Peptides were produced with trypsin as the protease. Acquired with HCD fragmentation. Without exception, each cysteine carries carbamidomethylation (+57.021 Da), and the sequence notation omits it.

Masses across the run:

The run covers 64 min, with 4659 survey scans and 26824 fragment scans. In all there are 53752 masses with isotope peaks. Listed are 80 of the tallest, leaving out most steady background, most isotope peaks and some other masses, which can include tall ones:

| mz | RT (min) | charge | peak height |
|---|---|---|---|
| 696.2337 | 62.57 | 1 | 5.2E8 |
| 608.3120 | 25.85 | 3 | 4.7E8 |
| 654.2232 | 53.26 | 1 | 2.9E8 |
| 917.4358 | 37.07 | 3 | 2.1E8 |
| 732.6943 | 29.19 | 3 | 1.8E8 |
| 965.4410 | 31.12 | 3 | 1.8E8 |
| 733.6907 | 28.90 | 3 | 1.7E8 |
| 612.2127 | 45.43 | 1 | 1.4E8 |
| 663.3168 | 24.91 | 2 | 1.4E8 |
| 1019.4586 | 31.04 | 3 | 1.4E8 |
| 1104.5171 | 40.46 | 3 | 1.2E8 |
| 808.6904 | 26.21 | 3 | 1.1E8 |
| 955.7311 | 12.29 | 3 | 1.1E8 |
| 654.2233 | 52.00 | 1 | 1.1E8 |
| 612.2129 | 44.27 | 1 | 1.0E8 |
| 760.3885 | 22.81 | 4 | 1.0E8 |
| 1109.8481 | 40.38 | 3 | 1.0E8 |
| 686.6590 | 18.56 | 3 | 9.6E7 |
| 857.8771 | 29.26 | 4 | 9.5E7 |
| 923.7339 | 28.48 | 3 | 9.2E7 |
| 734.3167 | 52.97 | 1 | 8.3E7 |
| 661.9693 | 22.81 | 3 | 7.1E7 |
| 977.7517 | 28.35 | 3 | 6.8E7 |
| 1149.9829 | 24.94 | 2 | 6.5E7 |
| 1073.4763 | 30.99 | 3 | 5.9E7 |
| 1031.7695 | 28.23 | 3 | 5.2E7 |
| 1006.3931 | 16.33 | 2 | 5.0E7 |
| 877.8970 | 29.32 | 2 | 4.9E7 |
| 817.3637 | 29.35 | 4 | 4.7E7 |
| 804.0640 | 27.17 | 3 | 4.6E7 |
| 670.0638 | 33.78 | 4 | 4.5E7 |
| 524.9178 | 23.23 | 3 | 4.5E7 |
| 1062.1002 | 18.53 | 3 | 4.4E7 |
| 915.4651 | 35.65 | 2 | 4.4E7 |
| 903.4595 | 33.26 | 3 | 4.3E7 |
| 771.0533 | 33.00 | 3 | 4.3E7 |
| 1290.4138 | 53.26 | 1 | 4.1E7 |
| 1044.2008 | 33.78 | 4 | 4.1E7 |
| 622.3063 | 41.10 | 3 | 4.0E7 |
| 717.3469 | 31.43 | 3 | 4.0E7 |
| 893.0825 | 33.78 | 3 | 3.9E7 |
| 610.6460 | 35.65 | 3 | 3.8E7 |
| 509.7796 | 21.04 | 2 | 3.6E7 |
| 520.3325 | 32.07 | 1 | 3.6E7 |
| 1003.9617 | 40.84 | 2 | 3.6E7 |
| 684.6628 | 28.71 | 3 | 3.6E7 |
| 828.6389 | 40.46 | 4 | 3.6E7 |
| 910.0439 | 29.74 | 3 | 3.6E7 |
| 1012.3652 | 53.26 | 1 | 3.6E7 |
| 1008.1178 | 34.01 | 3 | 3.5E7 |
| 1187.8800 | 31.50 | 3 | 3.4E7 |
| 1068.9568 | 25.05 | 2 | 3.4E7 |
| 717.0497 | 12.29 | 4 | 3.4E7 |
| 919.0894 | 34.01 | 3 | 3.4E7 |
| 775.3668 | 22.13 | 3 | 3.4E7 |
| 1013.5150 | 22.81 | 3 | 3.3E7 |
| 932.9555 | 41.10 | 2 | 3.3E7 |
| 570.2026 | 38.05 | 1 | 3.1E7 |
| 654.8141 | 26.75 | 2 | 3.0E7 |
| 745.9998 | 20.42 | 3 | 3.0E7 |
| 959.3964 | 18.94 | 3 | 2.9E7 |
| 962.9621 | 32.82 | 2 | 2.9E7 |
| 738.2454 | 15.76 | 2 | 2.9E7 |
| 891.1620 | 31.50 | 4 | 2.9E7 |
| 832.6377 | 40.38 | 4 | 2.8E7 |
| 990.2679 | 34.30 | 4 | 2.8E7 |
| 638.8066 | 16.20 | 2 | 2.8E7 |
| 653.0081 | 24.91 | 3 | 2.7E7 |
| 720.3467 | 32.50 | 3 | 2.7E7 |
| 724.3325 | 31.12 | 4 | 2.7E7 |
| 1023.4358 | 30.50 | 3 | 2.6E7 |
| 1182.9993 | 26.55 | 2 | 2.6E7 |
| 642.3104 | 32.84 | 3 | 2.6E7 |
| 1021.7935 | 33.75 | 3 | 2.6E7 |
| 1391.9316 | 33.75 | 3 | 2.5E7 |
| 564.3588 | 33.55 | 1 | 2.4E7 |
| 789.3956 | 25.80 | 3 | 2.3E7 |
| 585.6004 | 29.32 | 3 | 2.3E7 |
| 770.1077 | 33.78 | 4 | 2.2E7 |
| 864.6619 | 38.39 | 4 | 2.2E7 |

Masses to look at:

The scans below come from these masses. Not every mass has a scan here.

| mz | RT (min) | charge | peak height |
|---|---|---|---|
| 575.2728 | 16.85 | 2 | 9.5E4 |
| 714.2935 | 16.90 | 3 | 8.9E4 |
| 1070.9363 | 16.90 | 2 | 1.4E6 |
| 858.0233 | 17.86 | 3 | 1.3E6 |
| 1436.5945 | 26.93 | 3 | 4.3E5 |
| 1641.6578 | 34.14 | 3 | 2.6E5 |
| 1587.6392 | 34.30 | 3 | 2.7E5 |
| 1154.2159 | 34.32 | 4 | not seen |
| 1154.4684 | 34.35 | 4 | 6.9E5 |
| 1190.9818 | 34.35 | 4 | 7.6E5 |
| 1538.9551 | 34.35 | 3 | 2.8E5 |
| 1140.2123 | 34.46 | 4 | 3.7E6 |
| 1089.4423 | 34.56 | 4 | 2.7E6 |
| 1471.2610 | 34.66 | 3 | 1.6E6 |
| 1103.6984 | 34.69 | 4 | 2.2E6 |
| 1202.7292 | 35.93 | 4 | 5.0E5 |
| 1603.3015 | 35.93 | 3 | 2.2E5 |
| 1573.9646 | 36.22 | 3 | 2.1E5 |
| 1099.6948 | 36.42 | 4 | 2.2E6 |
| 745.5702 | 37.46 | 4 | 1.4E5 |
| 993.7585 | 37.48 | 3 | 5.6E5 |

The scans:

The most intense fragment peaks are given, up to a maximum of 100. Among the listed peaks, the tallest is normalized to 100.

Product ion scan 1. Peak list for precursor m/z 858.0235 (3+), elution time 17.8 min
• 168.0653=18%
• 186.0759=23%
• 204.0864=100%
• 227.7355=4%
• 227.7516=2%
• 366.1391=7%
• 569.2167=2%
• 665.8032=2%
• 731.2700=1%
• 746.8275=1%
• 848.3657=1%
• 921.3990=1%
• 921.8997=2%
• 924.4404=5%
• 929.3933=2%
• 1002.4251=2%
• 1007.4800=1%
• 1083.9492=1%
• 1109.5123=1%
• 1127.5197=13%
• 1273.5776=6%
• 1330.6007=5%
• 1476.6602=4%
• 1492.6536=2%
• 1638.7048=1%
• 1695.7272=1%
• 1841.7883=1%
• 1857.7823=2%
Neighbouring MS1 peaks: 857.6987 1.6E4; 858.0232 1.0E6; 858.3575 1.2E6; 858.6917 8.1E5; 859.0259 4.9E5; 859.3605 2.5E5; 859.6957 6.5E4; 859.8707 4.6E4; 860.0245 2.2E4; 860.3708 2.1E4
Best match: no confident match

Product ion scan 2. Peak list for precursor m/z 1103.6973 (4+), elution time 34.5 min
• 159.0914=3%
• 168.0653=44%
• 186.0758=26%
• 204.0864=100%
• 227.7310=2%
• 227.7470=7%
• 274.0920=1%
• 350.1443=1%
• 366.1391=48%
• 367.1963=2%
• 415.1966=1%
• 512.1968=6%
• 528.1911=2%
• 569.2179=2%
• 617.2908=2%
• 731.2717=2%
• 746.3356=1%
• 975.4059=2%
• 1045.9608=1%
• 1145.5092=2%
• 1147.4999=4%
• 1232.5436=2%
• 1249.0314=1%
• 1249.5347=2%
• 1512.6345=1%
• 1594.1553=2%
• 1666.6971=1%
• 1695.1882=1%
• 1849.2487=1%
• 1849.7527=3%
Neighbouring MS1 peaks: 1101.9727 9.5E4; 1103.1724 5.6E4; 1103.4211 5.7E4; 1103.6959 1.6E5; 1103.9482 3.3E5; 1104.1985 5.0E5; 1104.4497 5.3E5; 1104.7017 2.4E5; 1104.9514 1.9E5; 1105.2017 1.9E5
Best match: LDWLGNCSGLNDESYGYK carrying about 2321 Da of N-glycan of unsettled composition
Estimated probability: 90%
Lower-ranked matches: n/a
Annotation:
159.0914 → W immonium
168.0653 → ox HexNAc-2H2O
186.0758 → ox HexNAc-H2O
204.0864 → ox HexNAc
366.1391 → ox HexHexNAc
367.1963 → y3
415.1966 → b3
512.1968 → ox HexHexNAcFuc
528.1911 → ox Hex2HexNAc
617.2908 → y5
746.3356 → y6
975.4059 → y8
1045.9608 → Y0++
1145.5092 → y10
1147.4999 → Y1++
1232.5436 → y11
1249.0314 → Y2++
1249.5347 → Y2++ isotope

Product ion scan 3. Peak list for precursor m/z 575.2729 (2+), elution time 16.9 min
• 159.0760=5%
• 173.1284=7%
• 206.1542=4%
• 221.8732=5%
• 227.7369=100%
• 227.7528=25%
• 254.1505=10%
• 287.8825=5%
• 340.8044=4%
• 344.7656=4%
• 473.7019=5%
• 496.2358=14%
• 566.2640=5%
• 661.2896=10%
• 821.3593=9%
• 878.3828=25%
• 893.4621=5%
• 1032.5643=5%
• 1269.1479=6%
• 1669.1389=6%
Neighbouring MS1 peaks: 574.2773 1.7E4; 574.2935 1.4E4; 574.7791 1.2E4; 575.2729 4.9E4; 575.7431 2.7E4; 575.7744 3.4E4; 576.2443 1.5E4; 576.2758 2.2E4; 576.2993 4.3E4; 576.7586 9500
Best match: ASLGSDDGAQTK
Estimated probability: 90%
Lower-ranked matches: n/a
Annotation:
159.0760 → b2
254.1505 → b3-H2O
496.2358 → y10++
566.2640 → precursor-H2O++
821.3593 → y8
878.3828 → y9

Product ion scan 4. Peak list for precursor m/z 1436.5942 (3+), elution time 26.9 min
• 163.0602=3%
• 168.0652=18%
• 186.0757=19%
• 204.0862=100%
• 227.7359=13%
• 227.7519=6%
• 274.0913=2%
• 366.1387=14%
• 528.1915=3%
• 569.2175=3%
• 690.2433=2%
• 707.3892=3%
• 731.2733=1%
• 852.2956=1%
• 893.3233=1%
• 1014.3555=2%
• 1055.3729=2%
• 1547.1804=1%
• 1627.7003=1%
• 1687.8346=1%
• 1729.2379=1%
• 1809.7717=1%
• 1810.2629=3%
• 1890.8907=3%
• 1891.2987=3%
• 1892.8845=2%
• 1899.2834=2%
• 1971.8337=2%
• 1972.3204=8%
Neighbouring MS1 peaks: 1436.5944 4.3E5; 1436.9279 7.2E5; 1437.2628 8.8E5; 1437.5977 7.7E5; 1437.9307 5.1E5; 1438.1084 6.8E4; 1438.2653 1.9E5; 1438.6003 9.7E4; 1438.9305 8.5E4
Best match: unidentified

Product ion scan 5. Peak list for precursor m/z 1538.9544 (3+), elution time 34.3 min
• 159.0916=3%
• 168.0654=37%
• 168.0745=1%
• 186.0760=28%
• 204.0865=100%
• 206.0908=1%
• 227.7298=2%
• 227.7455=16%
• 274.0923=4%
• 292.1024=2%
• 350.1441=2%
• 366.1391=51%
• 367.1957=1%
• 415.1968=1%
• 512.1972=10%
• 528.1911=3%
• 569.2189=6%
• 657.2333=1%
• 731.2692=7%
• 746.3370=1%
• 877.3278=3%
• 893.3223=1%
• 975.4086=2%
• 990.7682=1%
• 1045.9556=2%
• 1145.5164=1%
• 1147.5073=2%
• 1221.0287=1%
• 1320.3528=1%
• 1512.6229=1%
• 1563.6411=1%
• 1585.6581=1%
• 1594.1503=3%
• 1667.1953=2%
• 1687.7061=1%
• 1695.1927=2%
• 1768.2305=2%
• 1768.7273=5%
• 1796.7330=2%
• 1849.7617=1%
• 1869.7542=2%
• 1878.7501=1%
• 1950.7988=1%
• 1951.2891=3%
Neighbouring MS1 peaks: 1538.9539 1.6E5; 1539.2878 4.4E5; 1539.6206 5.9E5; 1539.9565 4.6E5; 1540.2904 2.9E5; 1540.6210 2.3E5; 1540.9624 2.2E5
Best match: LDWLGNCSGLNDESYGYK, glycosylated (about 2524 Da of glycan, composition uncertain)
Estimated probability: 90%
Lower-ranked matches: n/a
Annotation:
159.0916 → W immonium
168.0654 → ox HexNAc-2H2O
186.0760 → ox HexNAc-H2O
204.0865 → ox HexNAc
366.1391 → ox HexHexNAc
367.1957 → y3
415.1968 → b3
512.1972 → ox HexHexNAcFuc
528.1911 → ox Hex2HexNAc
746.3370 → y6
975.4086 → y8
1045.9556 → Y0++
1145.5164 → y10
1147.5073 → Y1++
1563.6411 → y14

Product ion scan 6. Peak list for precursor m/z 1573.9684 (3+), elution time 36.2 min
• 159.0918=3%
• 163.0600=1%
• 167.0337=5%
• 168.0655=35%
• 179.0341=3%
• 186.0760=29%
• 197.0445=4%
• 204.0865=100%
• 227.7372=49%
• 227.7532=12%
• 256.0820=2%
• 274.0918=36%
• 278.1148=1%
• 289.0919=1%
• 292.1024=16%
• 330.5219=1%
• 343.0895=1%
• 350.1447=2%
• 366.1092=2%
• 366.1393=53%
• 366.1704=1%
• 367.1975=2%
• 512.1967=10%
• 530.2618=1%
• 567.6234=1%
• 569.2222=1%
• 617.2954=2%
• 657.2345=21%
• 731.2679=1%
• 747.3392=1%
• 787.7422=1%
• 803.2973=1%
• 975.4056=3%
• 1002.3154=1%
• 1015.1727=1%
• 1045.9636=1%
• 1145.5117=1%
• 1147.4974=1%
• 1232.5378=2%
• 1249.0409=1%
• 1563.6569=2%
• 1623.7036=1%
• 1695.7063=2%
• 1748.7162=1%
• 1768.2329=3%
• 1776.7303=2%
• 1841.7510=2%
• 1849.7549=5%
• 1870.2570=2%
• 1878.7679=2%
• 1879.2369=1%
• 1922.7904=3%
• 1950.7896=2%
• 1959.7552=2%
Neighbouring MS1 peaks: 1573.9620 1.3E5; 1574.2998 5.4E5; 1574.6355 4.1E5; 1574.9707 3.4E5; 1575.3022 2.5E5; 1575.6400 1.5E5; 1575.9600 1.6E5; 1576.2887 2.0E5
Best match: LDWLGN[+2627.9465]CSGLNDESYGYK selected as M+1
Estimated probability: 90%
Lower-ranked matches: n/a
Annotation:
159.0918 → W immonium
168.0655 → ox HexNAc-2H2O
186.0760 → ox HexNAc-H2O
204.0865 → ox HexNAc
274.0918 → ox NeuAc-H2O
292.1024 → ox NeuAc
366.1393 → ox HexHexNAc
367.1975 → y3
512.1967 → ox HexHexNAcFuc
530.2618 → y4
617.2954 → y5
657.2345 → ox HexHexNAcNeuAc
975.4056 → y8
1045.9636 → Y0++
1145.5117 → y10
1147.4974 → Y1++
1232.5378 → y11
1249.0409 → Y2++

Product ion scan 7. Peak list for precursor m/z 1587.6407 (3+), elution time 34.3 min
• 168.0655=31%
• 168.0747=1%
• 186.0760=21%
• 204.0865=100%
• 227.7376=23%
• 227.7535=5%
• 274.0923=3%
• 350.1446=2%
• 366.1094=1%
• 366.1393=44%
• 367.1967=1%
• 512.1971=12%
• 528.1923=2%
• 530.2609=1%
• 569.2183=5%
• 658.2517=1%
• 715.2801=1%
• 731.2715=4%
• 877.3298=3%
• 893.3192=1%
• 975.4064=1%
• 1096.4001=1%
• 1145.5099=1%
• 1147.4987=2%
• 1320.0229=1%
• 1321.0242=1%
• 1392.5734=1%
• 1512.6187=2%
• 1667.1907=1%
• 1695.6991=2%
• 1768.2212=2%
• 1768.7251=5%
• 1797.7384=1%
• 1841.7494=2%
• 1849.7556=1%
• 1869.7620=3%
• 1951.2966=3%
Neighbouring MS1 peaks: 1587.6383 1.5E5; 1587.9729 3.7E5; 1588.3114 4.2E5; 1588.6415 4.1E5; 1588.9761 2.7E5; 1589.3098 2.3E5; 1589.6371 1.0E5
Best match: no reliable match

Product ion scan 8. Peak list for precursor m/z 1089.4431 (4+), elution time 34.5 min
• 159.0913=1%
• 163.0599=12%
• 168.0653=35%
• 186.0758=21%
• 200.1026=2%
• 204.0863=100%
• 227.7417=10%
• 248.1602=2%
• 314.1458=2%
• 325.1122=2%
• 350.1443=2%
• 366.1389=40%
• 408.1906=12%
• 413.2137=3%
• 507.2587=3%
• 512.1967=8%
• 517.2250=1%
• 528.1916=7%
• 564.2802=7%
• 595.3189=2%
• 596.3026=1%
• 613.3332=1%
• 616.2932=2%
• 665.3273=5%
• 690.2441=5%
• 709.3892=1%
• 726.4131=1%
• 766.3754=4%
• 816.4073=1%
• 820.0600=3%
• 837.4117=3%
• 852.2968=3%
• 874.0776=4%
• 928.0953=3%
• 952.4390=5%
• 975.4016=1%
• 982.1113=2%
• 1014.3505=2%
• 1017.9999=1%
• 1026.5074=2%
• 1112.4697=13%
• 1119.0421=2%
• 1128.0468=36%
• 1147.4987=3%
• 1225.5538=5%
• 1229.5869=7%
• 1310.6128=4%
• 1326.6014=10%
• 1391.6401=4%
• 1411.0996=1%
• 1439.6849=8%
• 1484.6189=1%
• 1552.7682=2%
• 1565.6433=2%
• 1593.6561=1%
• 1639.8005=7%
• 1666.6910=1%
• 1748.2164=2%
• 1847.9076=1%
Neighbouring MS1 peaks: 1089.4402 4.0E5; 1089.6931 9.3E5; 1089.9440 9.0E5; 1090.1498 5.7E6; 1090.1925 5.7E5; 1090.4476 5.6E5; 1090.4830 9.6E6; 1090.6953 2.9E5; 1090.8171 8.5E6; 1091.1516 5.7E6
Best match: unassigned

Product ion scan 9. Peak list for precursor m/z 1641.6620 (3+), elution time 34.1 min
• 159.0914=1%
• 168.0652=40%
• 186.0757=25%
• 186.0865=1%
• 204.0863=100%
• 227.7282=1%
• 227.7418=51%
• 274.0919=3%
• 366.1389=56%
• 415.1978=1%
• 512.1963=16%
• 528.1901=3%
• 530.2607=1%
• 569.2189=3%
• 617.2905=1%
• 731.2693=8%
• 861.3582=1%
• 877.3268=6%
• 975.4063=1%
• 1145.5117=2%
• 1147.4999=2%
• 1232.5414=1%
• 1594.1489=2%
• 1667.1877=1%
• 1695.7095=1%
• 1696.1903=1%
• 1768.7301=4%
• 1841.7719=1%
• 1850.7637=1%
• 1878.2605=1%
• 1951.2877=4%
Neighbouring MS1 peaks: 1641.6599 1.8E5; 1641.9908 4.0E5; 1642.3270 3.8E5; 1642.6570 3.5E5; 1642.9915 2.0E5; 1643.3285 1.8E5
Best match: unassigned

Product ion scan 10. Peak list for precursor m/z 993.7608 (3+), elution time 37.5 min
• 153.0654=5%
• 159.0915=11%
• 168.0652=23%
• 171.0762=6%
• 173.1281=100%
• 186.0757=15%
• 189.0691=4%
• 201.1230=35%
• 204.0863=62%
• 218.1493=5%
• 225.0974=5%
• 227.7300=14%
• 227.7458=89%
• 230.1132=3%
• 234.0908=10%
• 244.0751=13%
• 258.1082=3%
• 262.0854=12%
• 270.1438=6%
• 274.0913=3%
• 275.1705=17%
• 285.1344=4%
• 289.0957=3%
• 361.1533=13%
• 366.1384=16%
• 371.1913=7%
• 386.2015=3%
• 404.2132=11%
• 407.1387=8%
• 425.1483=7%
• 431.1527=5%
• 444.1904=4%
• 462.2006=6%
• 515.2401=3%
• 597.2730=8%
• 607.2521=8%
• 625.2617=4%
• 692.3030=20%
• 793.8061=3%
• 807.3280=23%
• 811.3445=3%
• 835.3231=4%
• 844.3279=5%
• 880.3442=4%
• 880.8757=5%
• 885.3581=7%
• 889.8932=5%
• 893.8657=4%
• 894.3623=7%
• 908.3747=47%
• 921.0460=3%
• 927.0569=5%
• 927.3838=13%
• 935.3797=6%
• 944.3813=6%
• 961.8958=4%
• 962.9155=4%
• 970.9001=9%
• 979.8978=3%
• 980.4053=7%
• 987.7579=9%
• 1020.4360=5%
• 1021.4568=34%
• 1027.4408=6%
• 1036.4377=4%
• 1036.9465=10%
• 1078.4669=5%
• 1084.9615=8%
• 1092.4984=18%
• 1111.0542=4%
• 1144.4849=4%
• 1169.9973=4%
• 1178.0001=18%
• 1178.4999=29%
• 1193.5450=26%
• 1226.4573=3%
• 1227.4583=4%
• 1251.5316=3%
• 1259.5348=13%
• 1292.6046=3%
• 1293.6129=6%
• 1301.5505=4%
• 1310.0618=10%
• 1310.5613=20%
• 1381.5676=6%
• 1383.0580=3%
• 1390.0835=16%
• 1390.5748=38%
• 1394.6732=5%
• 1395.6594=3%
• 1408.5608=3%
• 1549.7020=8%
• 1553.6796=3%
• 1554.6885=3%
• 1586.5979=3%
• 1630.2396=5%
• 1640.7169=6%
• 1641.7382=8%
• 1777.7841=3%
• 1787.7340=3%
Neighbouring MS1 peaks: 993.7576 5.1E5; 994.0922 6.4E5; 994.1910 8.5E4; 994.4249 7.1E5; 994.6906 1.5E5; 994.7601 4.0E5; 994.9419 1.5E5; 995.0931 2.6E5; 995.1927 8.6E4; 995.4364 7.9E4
Best match: TVCTYWEDFHSCTVTALTDCQEGAK
Estimated probability: 99%
Lower-ranked matches: n/a
Annotation:
159.0915 → W immonium
173.1281 → a2
201.1230 → b2
218.1493 → y2
225.0974 → int. HS
230.1132 → int. QE-CO
234.0908 → int. CT-CO
244.0751 → int. CT-H2O
258.1082 → int. QE
262.0854 → int. CT
275.1705 → y3
285.1344 → int. FH
289.0957 → int. CQ
361.1533 → b3
386.2015 → y4-H2O
404.2132 → y4
407.1387 → int. CTY-H2O
425.1483 → int. CTY
431.1527 → int. WED
444.1904 → b4-H2O
462.2006 → b4
515.2401 → y5-NH3
597.2730 → y11++
607.2521 → b5-H2O
625.2617 → b5
692.3030 → y6
793.8061 → b12++
807.3280 → y7
811.3445 → b6
835.3231 → b13-H2O++
844.3279 → b13++
880.8757 → y16-NH3++
893.8657 → b14++
894.3623 → b14++ isotope
908.3747 → y8
935.3797 → b15-H2O++
944.3813 → b15++
962.9155 → y17++
970.9001 → b16-H2O++
979.8978 → b16++
980.4053 → b16++ isotope
987.7579 → precursor-H2O+++
1020.4360 → y18++
1021.4568 → y9
1027.4408 → b17-H2O++
1036.4377 → b17++
1036.9465 → b17++ isotope
1084.9615 → y19++
1092.4984 → y10
1144.4849 → b19++
1178.0001 → y20++
1178.4999 → y20++ isotope
1193.5450 → y11
1259.5348 → y21++
1292.6046 → y12
1301.5505 → y22-NH3++
1310.0618 → y22++
1310.5613 → y22++ isotope
1381.5676 → b23++
1390.0835 → y23++
1390.5748 → y23++ isotope
1408.5608 → b11-H2O
1553.6796 → y14
1554.6885 → y14 isotope
1586.5979 → b12
1640.7169 → y15
1777.7841 → y16

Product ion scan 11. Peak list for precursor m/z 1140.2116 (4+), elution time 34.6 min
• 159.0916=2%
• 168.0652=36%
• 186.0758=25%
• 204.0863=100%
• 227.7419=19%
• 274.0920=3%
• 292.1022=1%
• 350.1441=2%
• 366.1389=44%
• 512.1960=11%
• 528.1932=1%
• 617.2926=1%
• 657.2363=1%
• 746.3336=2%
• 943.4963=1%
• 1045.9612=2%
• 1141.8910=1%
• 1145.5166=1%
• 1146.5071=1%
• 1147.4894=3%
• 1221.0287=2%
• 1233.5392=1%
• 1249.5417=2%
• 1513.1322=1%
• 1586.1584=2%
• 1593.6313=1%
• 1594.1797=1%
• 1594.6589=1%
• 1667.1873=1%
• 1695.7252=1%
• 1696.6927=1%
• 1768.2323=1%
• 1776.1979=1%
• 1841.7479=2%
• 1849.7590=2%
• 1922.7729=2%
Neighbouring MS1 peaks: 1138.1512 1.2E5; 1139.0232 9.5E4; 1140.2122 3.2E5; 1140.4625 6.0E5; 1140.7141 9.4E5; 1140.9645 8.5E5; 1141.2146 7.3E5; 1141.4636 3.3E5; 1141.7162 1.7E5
Best match: no peptide assigned

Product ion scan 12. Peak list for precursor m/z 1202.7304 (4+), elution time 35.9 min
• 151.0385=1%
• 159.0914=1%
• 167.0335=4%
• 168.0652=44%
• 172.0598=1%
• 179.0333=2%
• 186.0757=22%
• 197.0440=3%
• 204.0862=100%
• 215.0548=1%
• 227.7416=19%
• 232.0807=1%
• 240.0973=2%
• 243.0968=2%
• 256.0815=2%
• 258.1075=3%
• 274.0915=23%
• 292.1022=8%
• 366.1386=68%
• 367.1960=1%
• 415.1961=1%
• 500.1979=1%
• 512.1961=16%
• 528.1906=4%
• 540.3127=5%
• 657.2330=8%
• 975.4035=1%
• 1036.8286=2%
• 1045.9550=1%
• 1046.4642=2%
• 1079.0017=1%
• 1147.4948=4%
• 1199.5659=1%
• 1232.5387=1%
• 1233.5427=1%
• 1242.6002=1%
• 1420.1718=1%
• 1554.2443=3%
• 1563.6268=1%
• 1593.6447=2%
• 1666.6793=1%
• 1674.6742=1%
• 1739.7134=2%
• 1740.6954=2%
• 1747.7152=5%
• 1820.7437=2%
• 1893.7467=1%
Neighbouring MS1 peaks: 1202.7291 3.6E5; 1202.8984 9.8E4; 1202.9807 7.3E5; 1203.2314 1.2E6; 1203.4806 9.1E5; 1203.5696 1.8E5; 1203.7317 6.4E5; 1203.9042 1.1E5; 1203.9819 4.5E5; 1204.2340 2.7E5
Best match: LDWLGN[+2715.9626]CSGLNDESYGYK selected as M+1
Estimated probability: 90%
Lower-ranked matches: n/a
Annotation:
159.0914 → W immonium
168.0652 → ox HexNAc-2H2O
186.0757 → ox HexNAc-H2O
204.0862 → ox HexNAc
274.0915 → ox NeuAc-H2O
292.1022 → ox NeuAc
366.1386 → ox HexHexNAc
367.1960 → y3
415.1961 → b3
512.1961 → ox HexHexNAcFuc
528.1906 → ox Hex2HexNAc
657.2330 → ox HexHexNAcNeuAc
975.4035 → y8
1045.9550 → Y0++
1046.4642 → Y0++ isotope
1147.4948 → Y1++
1232.5387 → y11
1233.5427 → y11 isotope
1563.6268 → y14

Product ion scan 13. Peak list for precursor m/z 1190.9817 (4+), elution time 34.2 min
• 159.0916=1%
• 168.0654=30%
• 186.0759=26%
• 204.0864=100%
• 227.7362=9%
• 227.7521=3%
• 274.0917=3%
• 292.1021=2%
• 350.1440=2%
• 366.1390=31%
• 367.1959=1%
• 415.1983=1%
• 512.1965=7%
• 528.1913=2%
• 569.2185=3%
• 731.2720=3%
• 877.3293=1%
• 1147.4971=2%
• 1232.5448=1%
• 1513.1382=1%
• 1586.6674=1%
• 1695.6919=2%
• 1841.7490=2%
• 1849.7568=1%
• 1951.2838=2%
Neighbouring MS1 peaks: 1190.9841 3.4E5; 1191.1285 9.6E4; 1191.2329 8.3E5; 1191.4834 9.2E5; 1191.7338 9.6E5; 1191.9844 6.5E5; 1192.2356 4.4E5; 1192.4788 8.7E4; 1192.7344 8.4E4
Best match: no peptide assigned

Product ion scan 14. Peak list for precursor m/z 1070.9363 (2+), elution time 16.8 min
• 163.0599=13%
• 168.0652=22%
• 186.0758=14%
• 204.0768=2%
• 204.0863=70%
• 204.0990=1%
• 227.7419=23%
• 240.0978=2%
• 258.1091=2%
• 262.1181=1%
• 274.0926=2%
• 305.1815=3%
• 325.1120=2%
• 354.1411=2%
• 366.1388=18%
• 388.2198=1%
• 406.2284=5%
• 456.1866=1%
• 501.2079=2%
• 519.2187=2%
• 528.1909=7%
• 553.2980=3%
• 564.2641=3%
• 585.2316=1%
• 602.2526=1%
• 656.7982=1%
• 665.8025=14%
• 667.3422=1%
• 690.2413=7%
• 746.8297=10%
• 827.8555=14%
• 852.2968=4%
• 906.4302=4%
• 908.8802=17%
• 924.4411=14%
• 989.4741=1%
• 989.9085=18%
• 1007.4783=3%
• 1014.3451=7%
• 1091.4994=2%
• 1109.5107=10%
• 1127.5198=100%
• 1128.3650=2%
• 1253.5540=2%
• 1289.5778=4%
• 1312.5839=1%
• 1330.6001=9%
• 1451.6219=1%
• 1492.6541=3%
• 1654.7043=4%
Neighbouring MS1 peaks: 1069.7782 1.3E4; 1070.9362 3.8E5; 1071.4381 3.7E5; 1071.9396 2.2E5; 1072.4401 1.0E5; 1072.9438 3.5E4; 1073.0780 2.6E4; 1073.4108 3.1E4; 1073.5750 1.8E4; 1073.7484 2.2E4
Best match: EQN[+1216.4229]FTSAK
Estimated probability: 90%
Lower-ranked matches: n/a
Annotation:
168.0652 → ox HexNAc-2H2O
186.0758 → ox HexNAc-H2O
204.0863 → ox HexNAc
240.0978 → b2-H2O
258.1091 → b2
262.1181 → int. NF
305.1815 → y3
354.1411 → b3-H2O
366.1388 → ox HexHexNAc
388.2198 → y4-H2O
406.2284 → y4
501.2079 → b4-H2O
519.2187 → b4
528.1909 → ox Hex2HexNAc
553.2980 → y5
564.2641 → Y1++
602.2526 → b5-H2O
665.8025 → Y2++
667.3422 → y6
746.8297 → Y3++
827.8555 → Y4++
908.8802 → Y5++
924.4411 → Y0
1127.5198 → Y1
1330.6001 → Y2
1492.6541 → Y3
1654.7043 → Y4

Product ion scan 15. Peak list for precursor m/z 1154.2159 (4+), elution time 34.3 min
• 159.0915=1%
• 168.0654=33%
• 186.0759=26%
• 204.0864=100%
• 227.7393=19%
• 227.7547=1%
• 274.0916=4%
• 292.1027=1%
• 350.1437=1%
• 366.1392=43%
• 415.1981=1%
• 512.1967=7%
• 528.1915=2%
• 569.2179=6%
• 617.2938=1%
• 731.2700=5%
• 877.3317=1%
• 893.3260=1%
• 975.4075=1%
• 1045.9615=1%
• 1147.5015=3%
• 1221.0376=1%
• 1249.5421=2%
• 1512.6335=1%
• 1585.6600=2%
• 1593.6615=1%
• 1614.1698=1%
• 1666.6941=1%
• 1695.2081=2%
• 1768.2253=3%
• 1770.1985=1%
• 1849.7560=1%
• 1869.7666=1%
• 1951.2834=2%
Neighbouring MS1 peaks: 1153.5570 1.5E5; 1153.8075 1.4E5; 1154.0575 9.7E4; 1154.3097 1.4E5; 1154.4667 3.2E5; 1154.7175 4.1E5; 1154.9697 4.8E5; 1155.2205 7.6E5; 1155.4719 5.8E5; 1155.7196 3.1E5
Best match: no peptide assigned

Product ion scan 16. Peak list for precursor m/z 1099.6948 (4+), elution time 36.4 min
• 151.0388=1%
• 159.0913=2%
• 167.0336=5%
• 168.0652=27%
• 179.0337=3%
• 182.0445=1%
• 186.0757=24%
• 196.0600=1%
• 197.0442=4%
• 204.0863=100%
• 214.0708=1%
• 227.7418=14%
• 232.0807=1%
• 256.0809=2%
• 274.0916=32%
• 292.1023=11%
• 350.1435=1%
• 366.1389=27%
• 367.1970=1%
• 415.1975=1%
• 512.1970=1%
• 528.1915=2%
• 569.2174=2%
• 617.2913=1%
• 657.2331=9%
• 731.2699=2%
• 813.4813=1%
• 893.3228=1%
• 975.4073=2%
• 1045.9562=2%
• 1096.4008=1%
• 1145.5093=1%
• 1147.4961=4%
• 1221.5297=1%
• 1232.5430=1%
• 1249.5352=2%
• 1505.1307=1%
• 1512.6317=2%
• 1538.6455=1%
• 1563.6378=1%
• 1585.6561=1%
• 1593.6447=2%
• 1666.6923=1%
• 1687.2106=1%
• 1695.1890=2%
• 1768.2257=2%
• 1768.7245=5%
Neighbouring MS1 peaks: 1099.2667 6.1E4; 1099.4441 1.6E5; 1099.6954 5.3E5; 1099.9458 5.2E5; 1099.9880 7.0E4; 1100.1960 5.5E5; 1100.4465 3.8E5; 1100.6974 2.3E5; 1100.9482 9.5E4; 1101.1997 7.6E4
Best match: LDWLGN[+2303.8409]CSGLNDESYGYK selected as M+1
Estimated probability: 90%
Lower-ranked matches: n/a
Annotation:
159.0913 → W immonium
168.0652 → ox HexNAc-2H2O
186.0757 → ox HexNAc-H2O
204.0863 → ox HexNAc
274.0916 → ox NeuAc-H2O
292.1023 → ox NeuAc
366.1389 → ox HexHexNAc
367.1970 → y3
415.1975 → b3
512.1970 → ox HexHexNAcFuc
528.1915 → ox Hex2HexNAc
617.2913 → y5
657.2331 → ox HexHexNAcNeuAc
975.4073 → y8
1045.9562 → Y0++
1145.5093 → y10
1147.4961 → Y1++
1232.5430 → y11
1563.6378 → y14

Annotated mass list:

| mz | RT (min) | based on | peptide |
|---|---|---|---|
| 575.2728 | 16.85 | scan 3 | ASLGSDDGAQTK |
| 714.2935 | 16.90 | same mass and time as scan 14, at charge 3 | EQN[+1216.4229]FTSAK |
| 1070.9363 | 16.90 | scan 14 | EQN[+1216.4229]FTSAK |
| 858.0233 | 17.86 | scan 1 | no label |
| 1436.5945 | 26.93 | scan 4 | no label |
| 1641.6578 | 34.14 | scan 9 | no label |
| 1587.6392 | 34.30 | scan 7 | no label |
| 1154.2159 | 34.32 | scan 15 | no label |
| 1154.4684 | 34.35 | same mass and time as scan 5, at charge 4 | LDWLGNCSGLNDESYGYK plus an N-glycan near 2524 Da; its composition is open |
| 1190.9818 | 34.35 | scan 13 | no label |
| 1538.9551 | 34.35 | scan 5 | LDWLGNCSGLNDESYGYK carrying about 2524 Da of N-glycan of unsettled composition |
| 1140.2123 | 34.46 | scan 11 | no label |
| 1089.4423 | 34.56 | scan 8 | no label |
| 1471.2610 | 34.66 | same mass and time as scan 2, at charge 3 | LDWLGNCSGLNDESYGYK, glycosylated (about 2321 Da of glycan, composition uncertain) |
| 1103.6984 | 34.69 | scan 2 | LDWLGNCSGLNDESYGYK, glycosylated (about 2321 Da of glycan, composition uncertain) |
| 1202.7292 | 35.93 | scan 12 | LDWLGN[+2715.9626]CSGLNDESYGYK selected as M+1 |
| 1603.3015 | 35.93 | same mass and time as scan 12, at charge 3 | LDWLGN[+2715.9626]CSGLNDESYGYK selected as M+1 |
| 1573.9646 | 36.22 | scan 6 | LDWLGN[+2627.9465]CSGLNDESYGYK selected as M+1 |
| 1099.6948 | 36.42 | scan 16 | LDWLGN[+2303.8409]CSGLNDESYGYK selected as M+1 |
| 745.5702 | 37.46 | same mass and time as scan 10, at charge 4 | TVCTYWEDFHSCTVTALTDCQEGAK |
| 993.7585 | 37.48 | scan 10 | TVCTYWEDFHSCTVTALTDCQEGAK |